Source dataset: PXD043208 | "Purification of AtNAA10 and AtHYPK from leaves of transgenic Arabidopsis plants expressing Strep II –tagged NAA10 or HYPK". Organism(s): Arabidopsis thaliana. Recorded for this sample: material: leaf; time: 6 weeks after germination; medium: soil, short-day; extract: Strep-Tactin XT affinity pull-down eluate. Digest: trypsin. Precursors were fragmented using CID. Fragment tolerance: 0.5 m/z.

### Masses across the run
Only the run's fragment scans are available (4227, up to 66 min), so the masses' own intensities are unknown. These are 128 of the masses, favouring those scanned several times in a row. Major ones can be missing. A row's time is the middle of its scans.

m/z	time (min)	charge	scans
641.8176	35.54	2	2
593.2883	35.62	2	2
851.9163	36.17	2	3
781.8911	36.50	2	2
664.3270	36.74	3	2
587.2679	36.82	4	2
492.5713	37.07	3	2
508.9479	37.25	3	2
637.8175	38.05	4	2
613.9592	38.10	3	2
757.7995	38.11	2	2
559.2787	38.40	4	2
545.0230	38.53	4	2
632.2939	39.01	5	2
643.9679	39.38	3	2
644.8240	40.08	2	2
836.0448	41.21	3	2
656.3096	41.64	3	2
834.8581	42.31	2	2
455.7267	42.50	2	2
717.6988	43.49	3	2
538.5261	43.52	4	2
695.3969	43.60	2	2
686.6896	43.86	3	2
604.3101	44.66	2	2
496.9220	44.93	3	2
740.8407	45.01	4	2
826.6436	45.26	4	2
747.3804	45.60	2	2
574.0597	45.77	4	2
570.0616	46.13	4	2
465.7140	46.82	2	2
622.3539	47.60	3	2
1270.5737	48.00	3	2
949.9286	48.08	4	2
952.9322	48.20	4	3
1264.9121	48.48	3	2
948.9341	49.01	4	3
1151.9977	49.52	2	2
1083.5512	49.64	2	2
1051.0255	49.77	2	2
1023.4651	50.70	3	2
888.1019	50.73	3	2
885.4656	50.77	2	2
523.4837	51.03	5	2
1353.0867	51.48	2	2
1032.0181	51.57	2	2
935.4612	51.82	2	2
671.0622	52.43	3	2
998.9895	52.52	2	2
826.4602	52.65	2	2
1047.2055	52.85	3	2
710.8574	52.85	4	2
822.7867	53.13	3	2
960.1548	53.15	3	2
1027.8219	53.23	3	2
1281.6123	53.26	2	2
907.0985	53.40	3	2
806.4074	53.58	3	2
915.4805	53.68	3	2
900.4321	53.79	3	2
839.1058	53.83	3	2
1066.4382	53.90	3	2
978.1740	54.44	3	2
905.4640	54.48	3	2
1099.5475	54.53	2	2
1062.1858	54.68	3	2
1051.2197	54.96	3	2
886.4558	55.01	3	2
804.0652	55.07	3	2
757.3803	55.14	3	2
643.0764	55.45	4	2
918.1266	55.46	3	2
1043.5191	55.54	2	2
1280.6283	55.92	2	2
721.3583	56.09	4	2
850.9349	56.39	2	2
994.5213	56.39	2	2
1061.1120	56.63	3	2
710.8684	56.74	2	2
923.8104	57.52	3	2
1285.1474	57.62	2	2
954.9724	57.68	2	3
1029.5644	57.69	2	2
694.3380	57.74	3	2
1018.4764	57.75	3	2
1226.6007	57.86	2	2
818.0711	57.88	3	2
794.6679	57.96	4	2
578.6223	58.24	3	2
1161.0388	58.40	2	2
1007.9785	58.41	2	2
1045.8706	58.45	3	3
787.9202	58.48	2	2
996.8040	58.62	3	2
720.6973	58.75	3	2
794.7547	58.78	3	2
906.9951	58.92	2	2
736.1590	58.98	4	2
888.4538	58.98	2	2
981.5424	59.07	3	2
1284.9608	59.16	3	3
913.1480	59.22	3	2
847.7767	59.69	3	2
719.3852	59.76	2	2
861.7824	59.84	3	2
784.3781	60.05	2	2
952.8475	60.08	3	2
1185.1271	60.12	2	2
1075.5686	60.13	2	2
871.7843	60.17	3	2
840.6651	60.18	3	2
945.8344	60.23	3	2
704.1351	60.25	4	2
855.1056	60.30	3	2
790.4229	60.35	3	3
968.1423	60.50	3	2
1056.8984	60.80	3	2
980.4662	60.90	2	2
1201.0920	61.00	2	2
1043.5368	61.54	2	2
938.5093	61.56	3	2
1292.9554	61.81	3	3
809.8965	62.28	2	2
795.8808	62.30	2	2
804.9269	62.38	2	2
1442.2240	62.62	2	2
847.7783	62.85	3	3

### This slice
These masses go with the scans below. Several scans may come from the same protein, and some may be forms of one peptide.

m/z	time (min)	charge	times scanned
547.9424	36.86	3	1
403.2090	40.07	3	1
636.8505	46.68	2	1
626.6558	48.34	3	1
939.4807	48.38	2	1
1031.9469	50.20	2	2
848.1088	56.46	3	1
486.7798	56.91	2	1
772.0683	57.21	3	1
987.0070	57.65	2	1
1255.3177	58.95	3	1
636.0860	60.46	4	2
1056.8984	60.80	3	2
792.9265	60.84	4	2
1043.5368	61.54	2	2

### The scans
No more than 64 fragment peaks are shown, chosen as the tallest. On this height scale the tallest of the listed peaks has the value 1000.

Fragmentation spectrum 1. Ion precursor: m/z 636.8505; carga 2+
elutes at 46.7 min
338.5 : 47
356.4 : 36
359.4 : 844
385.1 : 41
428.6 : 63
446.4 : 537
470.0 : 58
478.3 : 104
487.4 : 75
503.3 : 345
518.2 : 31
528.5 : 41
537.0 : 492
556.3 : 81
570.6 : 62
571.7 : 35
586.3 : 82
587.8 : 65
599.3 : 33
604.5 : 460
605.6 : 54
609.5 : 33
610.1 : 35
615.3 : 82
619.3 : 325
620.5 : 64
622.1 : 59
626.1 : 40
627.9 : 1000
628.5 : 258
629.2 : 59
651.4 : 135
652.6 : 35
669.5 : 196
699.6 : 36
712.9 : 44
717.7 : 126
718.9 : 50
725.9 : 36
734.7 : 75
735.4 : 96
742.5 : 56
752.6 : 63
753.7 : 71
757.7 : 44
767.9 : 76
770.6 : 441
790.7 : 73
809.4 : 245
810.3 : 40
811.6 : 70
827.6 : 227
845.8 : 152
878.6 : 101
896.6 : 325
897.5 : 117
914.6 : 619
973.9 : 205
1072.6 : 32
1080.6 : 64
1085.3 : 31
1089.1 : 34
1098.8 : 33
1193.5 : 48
Peptide matches:
1. SIVQQLTGSPSR, probability 0.99
Source protein: Protein HAIKU1 (IKU1, O82170)
Peak identities: 359.4 [y3]; 446.4 [y4]; 503.3 [y5]; 604.5 [y6]; 717.7 [y7]; 845.8 [y8]; 973.9 [y9]; 487.4 [y9^2]; 1072.6 [y10]; 537.0 [y10^2]; 556.3 [b5]; 669.5 [b6]; 770.6 [b7]; 827.6 [b8]; 914.6 [b9]; 1098.8 [b11]; 586.3 [y6-18]; 699.6 [y7-18]; 651.4 [b6-18]; 752.6 [b7-18]; 753.7 [b7-17]; 896.6 [b9-18]; 1080.6 [b11-18]; 528.5 [a5]; 627.9 [prec-18^2]; 605.6 [y6 isotope]; 718.9 [y7 isotope]; 897.5 [b9-18 isotope]

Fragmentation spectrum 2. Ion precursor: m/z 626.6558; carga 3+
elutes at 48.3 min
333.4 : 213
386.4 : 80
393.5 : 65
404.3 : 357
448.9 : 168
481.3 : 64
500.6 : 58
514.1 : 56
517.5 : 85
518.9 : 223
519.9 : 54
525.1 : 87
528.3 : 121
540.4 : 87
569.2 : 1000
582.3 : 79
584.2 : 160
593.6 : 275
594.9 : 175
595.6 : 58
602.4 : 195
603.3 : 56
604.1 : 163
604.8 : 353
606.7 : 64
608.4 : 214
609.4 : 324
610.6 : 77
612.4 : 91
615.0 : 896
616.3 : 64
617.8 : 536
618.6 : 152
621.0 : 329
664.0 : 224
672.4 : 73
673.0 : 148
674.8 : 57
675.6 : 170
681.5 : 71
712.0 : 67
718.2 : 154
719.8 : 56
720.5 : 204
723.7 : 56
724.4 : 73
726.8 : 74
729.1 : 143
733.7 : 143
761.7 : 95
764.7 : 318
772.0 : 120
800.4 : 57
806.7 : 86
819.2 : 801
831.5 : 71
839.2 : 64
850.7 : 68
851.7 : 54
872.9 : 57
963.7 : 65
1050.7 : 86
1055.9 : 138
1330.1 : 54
Peptide matches:
1. QLDSSRVQSAMASIAASR, probability 0.99
Source protein: Nascent polypeptide-associated complex subunit alpha-like UBA domain-containing protein (At3g06610, A0A384KCV4)
Peak identities: 333.4 [y3]; 404.3 [y4]; 517.5 [y5]; 604.8 [y6]; 675.6 [y7]; 806.7 [y8]; 674.8 [y13^2]; 718.2 [y14^2]; 761.7 [y15^2]; 819.2 [y16^2]; 584.2 [y17^3]; 602.4 [b11^2]; 681.5 [b13^2]; 386.4 [y4-18]; 593.6 [b11-18^2]; 729.1 [b14-18^2]; 764.7 [b15-18^2]; 621.0 [prec-18^3]

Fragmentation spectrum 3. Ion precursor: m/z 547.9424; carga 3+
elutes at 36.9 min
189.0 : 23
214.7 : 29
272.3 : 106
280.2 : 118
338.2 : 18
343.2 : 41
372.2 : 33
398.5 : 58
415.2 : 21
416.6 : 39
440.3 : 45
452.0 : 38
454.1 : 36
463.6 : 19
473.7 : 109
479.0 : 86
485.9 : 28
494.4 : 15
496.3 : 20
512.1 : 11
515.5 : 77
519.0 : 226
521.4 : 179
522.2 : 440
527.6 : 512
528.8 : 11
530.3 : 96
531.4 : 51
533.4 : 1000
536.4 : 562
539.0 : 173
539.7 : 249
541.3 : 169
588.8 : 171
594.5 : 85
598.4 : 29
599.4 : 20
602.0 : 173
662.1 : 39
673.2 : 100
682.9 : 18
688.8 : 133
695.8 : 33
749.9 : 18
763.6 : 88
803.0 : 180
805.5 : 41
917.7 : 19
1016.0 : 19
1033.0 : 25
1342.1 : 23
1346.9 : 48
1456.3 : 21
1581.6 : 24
Peptide matches: no confident match

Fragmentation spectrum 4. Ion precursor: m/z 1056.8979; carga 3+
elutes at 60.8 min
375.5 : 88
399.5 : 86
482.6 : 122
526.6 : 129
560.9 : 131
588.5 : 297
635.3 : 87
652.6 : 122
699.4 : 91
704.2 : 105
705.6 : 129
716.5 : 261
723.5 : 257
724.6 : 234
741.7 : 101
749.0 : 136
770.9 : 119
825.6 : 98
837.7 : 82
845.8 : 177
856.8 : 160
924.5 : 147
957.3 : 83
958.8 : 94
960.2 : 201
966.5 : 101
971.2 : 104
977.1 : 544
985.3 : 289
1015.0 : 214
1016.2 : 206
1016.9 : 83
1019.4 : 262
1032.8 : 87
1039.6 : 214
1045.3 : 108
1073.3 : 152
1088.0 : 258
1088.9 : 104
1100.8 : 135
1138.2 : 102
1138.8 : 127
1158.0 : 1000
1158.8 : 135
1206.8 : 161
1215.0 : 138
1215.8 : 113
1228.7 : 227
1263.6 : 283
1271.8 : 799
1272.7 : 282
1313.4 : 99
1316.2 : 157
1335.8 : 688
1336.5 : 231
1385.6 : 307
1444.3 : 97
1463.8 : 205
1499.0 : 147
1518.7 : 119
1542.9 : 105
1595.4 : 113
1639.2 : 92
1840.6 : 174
Peptide matches:
1. ELASVKINPADVEFIVNELEIEKNVAER, probability 0.99
Source protein: Nascent polypeptide-associated complex subunit alpha-like UBA domain-containing protein (At3g06610, A0A384KCV4)
Peak identities: 375.5 [y3]; 588.5 [y5]; 845.8 [y7]; 958.8 [y8]; 1088.0 [y9]; 1542.9 [y13]; 966.5 [y16^2]; 1016.2 [y17^2]; 1158.0 [y20^2]; 1215.0 [y21^2]; 741.7 [b7]; 1138.8 [b11]; 985.3 [b18^2]; 837.7 [b8-18]; 1032.8 [b19-18^2]; 716.5 [y6 or y18^3]; 1088.9 [y9 isotope]

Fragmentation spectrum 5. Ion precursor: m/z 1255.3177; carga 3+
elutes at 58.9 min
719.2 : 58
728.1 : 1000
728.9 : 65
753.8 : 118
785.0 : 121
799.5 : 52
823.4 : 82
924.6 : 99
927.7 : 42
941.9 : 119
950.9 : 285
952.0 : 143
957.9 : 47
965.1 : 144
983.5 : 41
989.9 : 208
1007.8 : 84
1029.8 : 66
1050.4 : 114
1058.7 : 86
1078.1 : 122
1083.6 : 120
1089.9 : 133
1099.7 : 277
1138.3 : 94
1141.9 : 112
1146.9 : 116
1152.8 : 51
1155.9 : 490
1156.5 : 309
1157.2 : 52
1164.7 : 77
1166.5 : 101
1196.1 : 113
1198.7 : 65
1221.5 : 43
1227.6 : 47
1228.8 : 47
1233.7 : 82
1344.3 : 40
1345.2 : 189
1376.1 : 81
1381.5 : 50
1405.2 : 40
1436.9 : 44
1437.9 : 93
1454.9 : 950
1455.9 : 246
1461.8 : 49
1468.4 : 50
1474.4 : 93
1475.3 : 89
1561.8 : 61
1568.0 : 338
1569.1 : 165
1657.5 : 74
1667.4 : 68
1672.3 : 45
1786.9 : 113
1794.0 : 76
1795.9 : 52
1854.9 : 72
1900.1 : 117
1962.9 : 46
Peptide matches:
1. KM(ox)QIGSGVPYSPLSPLDIPTVIPPSDTPQSEVLER, probability 0.90
Source protein: SUPPRESSOR-OF-WHITE-APRICOT/SURP RNA-binding domain containing protein 1 (SWAP1, O49570)
Peak identities: 1058.7 [y9]; 1454.9 [y13]; 728.1 [y13^2]; 1568.0 [y14]; 989.9 [y18^2]; 1344.3 [y25^2]; 1474.4 [y27^2]; 1164.7 [b11]; 1461.8 [b14]; 1786.9 [b17]; 1900.1 [b18]; 950.9 [b18^2]; 1155.9 [b22^2]; 1436.9 [y13-18]; 1437.9 [y13-17]; 799.5 [b8-18]; 1146.9 [b22-18^2]; 1233.7 [a12]; 1196.1 [y22^2 or b23-17^2]; 1455.9 [y13 isotope]; 1569.1 [y14 isotope]

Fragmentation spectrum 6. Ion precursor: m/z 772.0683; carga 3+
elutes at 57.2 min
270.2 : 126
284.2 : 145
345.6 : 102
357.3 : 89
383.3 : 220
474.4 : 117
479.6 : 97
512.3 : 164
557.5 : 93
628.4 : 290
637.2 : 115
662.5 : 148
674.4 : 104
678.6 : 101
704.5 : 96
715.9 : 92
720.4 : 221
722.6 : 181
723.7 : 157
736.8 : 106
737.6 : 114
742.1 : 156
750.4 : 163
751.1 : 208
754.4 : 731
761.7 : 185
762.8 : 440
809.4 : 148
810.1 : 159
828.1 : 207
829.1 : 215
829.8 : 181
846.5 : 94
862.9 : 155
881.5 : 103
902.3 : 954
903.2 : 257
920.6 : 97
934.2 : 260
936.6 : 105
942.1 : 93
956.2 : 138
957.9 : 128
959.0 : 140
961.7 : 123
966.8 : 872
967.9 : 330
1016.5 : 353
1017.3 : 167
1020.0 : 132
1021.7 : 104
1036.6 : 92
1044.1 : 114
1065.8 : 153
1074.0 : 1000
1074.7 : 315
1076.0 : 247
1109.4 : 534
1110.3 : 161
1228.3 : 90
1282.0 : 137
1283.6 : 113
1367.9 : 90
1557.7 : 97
Against scan 4, this peptide measures about 854.49 Da lighter. Shared peaks include scan 4's y16^2 and y17^2. Moved by the same mass: scan 4's b11 to 284.2 (b3 here).
Peptide matches:
1. PADVEFIVNELEIEKNVAER, probability 0.90
Source protein: Nascent polypeptide-associated complex subunit alpha-like UBA domain-containing protein (At3g06610, A0A384KCV4)
Peak identities: 474.4 [y4]; 722.6 [y12^2]; 902.3 [y15^2]; 966.8 [y16^2]; 1016.5 [y17^2]; 1074.0 [y18^2]; 1109.4 [y19^2]; 284.2 [b3]; 383.3 [b4]; 512.3 [b5]; 357.3 [y3-18]; 754.4 [b7-18]; 961.7 [b17-18^2]

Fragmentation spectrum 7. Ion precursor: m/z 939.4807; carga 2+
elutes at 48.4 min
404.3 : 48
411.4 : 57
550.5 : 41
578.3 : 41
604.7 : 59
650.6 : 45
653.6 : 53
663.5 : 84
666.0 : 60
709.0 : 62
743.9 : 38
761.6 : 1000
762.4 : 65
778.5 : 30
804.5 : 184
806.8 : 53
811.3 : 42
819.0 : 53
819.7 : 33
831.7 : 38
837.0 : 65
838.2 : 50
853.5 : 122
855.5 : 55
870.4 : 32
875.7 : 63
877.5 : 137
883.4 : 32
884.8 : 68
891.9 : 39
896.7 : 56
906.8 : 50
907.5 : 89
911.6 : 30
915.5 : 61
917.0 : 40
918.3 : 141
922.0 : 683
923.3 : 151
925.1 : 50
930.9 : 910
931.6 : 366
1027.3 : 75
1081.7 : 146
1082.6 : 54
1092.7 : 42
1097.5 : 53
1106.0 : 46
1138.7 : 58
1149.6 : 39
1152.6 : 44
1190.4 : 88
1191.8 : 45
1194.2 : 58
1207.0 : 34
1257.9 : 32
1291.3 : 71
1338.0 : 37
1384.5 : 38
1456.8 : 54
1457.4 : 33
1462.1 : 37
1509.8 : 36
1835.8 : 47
The same neutral mass as scan 2, in a different charge state and at about the same time. Shared peaks include that scan's y4, y15^2 and y16^2.
Peptide matches:
1. QLDSSRVQSAMASIAASR, probability 0.99
Source protein: Nascent polypeptide-associated complex subunit alpha-like UBA domain-containing protein (At3g06610, A0A384KCV4)
Peak identities: 404.3 [y4]; 877.5 [y9]; 1092.7 [y11]; 1191.8 [y12]; 761.6 [y15^2]; 819.0 [y16^2]; 875.7 [y17^2]; 1456.8 [b14-18]; 930.9 [prec-18^2]

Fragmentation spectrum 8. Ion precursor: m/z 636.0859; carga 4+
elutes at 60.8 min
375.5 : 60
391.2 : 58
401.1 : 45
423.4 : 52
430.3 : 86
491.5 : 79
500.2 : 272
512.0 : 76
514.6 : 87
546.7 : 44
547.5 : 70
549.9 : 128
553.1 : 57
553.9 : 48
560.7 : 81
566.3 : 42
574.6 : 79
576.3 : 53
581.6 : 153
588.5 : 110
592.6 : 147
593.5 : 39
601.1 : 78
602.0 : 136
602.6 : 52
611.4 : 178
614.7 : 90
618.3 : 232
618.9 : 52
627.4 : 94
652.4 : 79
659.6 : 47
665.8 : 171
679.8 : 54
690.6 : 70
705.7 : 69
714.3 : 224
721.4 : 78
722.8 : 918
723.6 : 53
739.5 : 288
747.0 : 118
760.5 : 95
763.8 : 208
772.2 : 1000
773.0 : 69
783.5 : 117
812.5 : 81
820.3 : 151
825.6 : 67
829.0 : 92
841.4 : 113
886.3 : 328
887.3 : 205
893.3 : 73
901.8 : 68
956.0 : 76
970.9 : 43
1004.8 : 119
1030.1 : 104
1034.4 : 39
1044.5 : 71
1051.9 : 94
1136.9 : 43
Peptide matches:
1. INPADVEFIVNELEIEKNVAER, probability 0.90
Source protein: Nascent polypeptide-associated complex subunit alpha-like UBA domain-containing protein (At3g06610, A0A384KCV4)
Peak identities: 588.5 [y5]; 665.8 [y11^2]; 722.8 [y12^2]; 772.2 [y13^2]; 602.0 [y15^3]; 739.5 [b7]; 886.3 [b8]; 721.4 [b7-18]; 783.5 [b14-18^2]; 887.3 [b8 isotope]

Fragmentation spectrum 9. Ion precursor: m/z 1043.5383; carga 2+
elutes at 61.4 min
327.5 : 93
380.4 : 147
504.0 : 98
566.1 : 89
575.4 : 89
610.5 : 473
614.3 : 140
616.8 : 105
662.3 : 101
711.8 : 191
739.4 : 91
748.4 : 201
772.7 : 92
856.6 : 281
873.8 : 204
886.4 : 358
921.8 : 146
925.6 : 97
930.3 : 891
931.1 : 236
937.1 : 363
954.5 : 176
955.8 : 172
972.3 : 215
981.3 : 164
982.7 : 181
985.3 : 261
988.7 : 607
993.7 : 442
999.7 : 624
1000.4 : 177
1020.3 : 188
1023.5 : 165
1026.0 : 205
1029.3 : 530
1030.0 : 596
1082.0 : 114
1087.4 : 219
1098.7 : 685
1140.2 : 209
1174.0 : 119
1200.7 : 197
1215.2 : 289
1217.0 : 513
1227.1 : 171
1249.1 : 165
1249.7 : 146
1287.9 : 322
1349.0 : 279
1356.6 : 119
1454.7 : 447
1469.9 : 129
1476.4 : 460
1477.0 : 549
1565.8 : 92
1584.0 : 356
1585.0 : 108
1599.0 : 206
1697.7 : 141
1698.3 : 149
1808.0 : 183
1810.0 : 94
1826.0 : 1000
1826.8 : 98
Peptide matches:
1. INPADVEFIVNELEIEKN, probability 0.99
Source protein: Nascent polypeptide-associated complex subunit alpha-like UBA domain-containing protein (At3g06610, A0A384KCV4)
Peak identities: 988.7 [y8]; 1087.4 [y9]; 1200.7 [y10]; 1477.0 [y12]; 930.3 [y16^2]; 610.5 [b6]; 739.4 [b7]; 886.4 [b8]; 999.7 [b9]; 1098.7 [b10]; 1454.7 [b13]; 1584.0 [b14]; 1826.0 [b16]; 614.3 [y5-18]; 856.6 [y7-18]; 1565.8 [b14-18]; 1808.0 [b16-18]; 1585.0 [b14 isotope]

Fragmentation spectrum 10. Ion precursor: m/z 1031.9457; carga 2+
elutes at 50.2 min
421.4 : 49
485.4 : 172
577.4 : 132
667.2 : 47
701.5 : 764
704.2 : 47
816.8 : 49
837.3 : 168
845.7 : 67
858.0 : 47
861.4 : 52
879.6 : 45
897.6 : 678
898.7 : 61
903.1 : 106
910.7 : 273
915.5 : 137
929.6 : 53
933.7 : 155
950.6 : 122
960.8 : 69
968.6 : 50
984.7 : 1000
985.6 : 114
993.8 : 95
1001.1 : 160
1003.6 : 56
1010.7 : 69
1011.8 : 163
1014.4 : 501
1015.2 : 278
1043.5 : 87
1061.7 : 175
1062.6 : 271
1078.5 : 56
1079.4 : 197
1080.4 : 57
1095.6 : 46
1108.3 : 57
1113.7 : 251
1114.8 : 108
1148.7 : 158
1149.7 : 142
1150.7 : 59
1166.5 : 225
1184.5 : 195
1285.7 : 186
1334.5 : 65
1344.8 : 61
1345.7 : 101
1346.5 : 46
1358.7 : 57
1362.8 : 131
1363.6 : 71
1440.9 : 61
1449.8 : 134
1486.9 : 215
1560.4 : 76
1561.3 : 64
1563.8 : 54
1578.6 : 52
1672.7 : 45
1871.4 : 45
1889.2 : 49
Peptide matches:
1. DQFWSNTAESPVSEYM(ox)R, probability 0.99
Source protein: Protein HAIKU1 (IKU1, O82170)
Peak identities: 485.4 [y3]; 701.5 [y5]; 897.6 [y7]; 984.7 [y8]; 1113.7 [y9]; 1184.5 [y10]; 1285.7 [y11]; 1486.9 [y13]; 837.3 [y14^2]; 910.7 [y15^2]; 577.4 [b4]; 950.6 [b8]; 1079.4 [b9]; 1166.5 [b10]; 1362.8 [b12]; 1449.8 [b13]; 1095.6 [y9-18]; 861.4 [b7-18]; 933.7 [b8-17]; 1061.7 [b9-18]; 1062.6 [b9-17]; 1148.7 [b10-18]; 1344.8 [b12-18]; 1345.7 [b12-17]; 898.7 [y7 isotope]; 985.6 [y8 isotope]; 1080.4 [b9 isotope]; 1114.8 [y9 isotope]; 1149.7 [b10-18 isotope]; 1346.5 [b12-17 isotope]; 1363.6 [b12 isotope]

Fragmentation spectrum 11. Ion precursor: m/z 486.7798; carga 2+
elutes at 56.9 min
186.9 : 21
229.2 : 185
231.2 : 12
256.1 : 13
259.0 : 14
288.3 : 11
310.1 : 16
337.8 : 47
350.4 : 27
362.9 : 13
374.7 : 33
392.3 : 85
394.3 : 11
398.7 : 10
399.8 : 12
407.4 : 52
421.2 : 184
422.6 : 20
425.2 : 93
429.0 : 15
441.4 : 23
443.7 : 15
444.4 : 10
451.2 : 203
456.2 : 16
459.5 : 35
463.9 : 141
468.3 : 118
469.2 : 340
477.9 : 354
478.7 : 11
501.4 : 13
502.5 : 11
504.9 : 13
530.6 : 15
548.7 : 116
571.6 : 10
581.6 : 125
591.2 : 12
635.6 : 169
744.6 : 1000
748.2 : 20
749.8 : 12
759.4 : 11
Peptide matches:
1. (pyro)-QLLSRYPL, probability 0.99
Source protein: Nascent polypeptide-associated complex subunit alpha-like UBA domain-containing protein (At3g06610, A0A384KCV4)
Peak identities: 229.2 [y2]; 392.3 [y3]; 635.6 [y5]; 374.7 [y6^2]; 425.2 [b4]; 581.6 [b5]; 744.6 [b6]; 421.2 [b7^2]; 407.4 [b4-18]; 477.9 [prec-18^2]

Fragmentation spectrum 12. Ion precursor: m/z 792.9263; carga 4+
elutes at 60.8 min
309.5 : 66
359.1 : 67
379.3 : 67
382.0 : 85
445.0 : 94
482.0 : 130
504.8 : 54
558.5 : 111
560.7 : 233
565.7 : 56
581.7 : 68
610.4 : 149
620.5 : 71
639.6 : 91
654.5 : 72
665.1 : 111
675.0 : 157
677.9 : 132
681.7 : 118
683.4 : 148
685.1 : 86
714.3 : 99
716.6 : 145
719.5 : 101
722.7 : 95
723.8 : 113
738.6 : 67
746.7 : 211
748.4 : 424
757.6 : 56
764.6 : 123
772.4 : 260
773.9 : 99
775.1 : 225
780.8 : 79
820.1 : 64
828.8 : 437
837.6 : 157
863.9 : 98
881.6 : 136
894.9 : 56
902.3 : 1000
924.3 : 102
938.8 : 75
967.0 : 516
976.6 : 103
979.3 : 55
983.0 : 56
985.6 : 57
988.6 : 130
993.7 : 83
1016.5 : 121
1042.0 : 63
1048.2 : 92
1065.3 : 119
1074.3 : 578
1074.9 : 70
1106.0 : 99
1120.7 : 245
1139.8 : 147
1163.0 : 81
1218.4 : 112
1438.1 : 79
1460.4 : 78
Relative to scan 6, the neutral mass is about 854.49 Da heavier. Shared peaks include that scan's y12^2, y15^2, y16^2 and y17^2.
Peptide matches:
1. ELASVKINPADVEFIVNELEIEKNVAER, probability 0.90
Source protein: Nascent polypeptide-associated complex subunit alpha-like UBA domain-containing protein (At3g06610, A0A384KCV4)
Peak identities: 716.6 [y6]; 722.7 [y12^2]; 828.8 [y14^2]; 902.3 [y15^2]; 967.0 [y16^2]; 1016.5 [y17^2]; 677.9 [y17^3]; 757.6 [b14^2]; 863.9 [b16^2]; 1042.0 [b19^2]; 1106.0 [b20^2]; 1163.0 [b21^2]; 837.6 [b8-18]; 1120.7 [b11-18]; 748.4 [b14-18^2]; 1218.4 [b22-18^2]; 610.4 [b6-18 or b12-18^2]; 772.4 [y20^3 or y13^2]

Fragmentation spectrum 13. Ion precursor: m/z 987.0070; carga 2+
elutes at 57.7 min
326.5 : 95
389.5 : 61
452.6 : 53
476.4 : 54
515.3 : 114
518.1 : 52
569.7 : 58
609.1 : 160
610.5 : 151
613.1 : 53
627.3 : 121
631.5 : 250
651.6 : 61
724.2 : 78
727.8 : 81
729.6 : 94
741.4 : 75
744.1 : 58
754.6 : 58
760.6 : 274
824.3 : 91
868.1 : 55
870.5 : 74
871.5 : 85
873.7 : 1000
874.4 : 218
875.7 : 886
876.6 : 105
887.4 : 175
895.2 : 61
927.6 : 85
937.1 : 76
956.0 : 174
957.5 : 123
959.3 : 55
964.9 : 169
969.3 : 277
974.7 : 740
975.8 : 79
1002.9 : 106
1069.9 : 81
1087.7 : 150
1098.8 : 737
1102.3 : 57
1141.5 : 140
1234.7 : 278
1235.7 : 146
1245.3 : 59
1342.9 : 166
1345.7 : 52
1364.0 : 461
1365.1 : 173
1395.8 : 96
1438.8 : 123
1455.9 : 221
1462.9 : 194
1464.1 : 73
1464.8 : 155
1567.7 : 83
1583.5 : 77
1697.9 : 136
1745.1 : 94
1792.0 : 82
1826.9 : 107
Relative to scan 9, the neutral mass is about 113.06 Da lighter. Shared peaks include scan 9's b6 and b10. Moved by the same mass, divided by the ion's charge: scan 9's y8 to 875.7 (y7 here), y9 to 974.7 (y8 here), y10 to 1087.7 (y9 here), y12 to 1364.0 (y11 here), y16^2 to 873.7 (y15^2 here).
Peptide matches:
1. INPADVEFIVN(deam)ELEIEK, probability 0.98
Source protein: Nascent polypeptide-associated complex subunit alpha-like UBA domain-containing protein (At3g06610, A0A384KCV4)
Peak identities: 389.5 [y3]; 631.5 [y5]; 760.6 [y6]; 875.7 [y7]; 974.7 [y8]; 1087.7 [y9]; 1234.7 [y10]; 1364.0 [y11]; 1462.9 [y12]; 873.7 [y15^2]; 610.5 [b6]; 1098.8 [b10]; 1342.9 [b12]; 1455.9 [b13]; 1697.9 [b15]; 1826.9 [b16]; 609.1 [y10-18^2]; 1345.7 [y11-18]; 1438.8 [b13-17]; 876.6 [y7 isotope]; 975.8 [y8 isotope]; 1235.7 [y10 isotope]; 1365.1 [y11 isotope]

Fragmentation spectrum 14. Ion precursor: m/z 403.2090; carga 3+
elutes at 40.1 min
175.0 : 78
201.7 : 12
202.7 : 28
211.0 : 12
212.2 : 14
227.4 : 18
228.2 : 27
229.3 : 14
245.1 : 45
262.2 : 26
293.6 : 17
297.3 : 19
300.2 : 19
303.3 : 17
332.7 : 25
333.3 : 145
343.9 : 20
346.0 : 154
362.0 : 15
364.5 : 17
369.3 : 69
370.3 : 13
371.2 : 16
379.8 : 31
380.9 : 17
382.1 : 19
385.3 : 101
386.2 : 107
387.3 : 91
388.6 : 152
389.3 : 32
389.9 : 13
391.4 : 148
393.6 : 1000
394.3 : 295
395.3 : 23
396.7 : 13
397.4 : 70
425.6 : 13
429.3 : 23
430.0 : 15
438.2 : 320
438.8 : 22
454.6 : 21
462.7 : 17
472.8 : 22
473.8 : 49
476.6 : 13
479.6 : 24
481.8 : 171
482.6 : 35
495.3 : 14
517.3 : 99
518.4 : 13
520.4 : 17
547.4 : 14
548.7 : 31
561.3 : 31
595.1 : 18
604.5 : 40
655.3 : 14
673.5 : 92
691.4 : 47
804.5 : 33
Relative to scan 2, this peptide measures about 670.34 Da lighter. Recurring here: that scan's y3 and y5. Moved by the same mass, divided by the ion's charge: that scan's b13^2 to 346.0 (b7^2 here).
Peptide matches:
1. VQSAM(ox)ASIAASR, probability 0.99
Source protein: Nascent polypeptide-associated complex subunit alpha-like UBA domain-containing protein (At3g06610, A0A384KCV4)
Peak identities: 262.2 [y2]; 333.3 [y3]; 202.7 [y4^2]; 517.3 [y5]; 228.2 [b2]; 386.2 [b4]; 691.4 [b7]; 346.0 [b7^2]; 804.5 [b8]; 438.2 [b9^2]; 473.8 [b10^2]; 481.8 [y10-18^2]; 369.3 [b4-17]; 673.5 [b7-18]; 393.6 [b8-18^2]; 429.3 [b9-18^2]; 370.3 [b4-17 isotope]; 518.4 [y5 isotope]

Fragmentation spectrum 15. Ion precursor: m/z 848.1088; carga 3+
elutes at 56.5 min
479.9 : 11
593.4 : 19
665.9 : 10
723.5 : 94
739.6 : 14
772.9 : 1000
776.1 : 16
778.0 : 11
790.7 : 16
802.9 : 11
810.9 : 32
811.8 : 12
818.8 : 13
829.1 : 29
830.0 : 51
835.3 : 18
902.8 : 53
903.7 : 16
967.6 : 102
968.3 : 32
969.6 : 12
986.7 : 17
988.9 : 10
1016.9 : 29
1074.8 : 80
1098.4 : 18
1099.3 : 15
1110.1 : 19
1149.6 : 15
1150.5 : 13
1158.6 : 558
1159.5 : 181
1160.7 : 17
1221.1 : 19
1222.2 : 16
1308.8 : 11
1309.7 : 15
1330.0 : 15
Peptide matches:
1. INPADVEFIVNELEIEKN(deam)VAER, probability 0.35
2. INPADVEFIVN(deam)ELEIEKNVAER, probability 0.20
The site of the modification is ambiguous.
Source protein: Nascent polypeptide-associated complex subunit alpha-like UBA domain-containing protein (At3g06610, A0A384KCV4), if the peptide is right
Peak identities, taking the likeliest candidate: 829.1 [y14^2]; 902.8 [y15^2]; 1016.9 [y17^2]

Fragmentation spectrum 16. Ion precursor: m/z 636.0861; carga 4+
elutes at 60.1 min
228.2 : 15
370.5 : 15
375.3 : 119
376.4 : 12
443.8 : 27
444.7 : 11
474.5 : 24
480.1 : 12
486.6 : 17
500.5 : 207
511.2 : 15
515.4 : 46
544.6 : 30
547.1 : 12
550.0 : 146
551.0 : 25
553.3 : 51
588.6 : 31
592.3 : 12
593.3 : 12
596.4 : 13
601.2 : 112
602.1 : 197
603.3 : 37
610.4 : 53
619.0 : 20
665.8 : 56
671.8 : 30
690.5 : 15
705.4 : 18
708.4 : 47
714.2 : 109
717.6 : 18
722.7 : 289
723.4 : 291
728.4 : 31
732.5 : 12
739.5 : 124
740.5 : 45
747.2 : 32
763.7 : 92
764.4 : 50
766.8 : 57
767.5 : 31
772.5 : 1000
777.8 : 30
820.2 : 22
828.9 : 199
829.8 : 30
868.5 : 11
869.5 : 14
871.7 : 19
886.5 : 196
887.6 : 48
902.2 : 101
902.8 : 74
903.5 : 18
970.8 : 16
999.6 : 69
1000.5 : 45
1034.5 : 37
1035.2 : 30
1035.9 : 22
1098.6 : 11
Same precursor as scan 8. Recurring here: scan 8's b7, b8, y12^2 and y15^3.
Peptide matches:
1. INPADVEFIVNELEIEKNVAER, probability 0.99
Source protein: Nascent polypeptide-associated complex subunit alpha-like UBA domain-containing protein (At3g06610, A0A384KCV4)
Peak identities: 375.3 [y3]; 544.6 [y9^2]; 601.2 [y10^2]; 722.7 [y12^2]; 828.9 [y14^2]; 902.2 [y15^2]; 602.1 [y15^3]; 610.4 [b6]; 739.5 [b7]; 886.5 [b8]; 999.6 [b9]; 500.5 [b9^2]; 550.0 [b10^2]; 1034.5 [b18^2]; 376.4 [y3 isotope]; 740.5 [b7 isotope]; 887.6 [b8 isotope]; 1000.5 [b9 isotope]

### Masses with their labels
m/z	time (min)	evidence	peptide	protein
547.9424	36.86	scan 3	no label	-
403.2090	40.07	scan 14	VQSAM(ox)ASIAASR	Nascent polypeptide-associated complex subunit alpha-like UBA domain-containing protein (A0A384KCV4)
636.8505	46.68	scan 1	SIVQQLTGSPSR	IKU1
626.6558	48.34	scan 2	QLDSSRVQSAMASIAASR	Nascent polypeptide-associated complex subunit alpha-like UBA domain-containing protein (A0A384KCV4)
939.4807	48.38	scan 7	QLDSSRVQSAMASIAASR	Nascent polypeptide-associated complex subunit alpha-like UBA domain-containing protein (A0A384KCV4)
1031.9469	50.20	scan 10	DQFWSNTAESPVSEYM(ox)R	IKU1
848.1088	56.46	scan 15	INPADVEFIVNELEIEKN(deam)VAER (only a guess)	Nascent polypeptide-associated complex subunit alpha-like UBA domain-containing protein (A0A384KCV4), if the peptide is right
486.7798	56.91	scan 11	(pyro)-QLLSRYPL	Nascent polypeptide-associated complex subunit alpha-like UBA domain-containing protein (A0A384KCV4)
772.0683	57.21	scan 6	PADVEFIVNELEIEKNVAER	Nascent polypeptide-associated complex subunit alpha-like UBA domain-containing protein (A0A384KCV4)
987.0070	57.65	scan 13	INPADVEFIVN(deam)ELEIEK	Nascent polypeptide-associated complex subunit alpha-like UBA domain-containing protein (A0A384KCV4)
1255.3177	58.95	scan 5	KM(ox)QIGSGVPYSPLSPLDIPTVIPPSDTPQSEVLER	SWAP1
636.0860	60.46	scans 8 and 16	INPADVEFIVNELEIEKNVAER	Nascent polypeptide-associated complex subunit alpha-like UBA domain-containing protein (A0A384KCV4)
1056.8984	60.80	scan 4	ELASVKINPADVEFIVNELEIEKNVAER	Nascent polypeptide-associated complex subunit alpha-like UBA domain-containing protein (A0A384KCV4)
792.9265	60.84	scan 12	ELASVKINPADVEFIVNELEIEKNVAER	Nascent polypeptide-associated complex subunit alpha-like UBA domain-containing protein (A0A384KCV4)
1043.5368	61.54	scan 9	INPADVEFIVNELEIEKN	Nascent polypeptide-associated complex subunit alpha-like UBA domain-containing protein (A0A384KCV4)

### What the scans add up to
- Scans 1 and 10: 2 peptides of Protein HAIKU1 (IKU1, O82170). These scans cover residues 57-68 and 140-156 of its 402 residues.
- Scans 2, 4, 6, 7, 8, 9, 11, 12, 13, 14 and 16: 8 peptides of Nascent polypeptide-associated complex subunit alpha-like UBA domain-containing protein (At3g06610, A0A384KCV4). These scans cover residues 36-53, 66-93 and 108-115 of its 115 residues. Scan 15 may belong here too.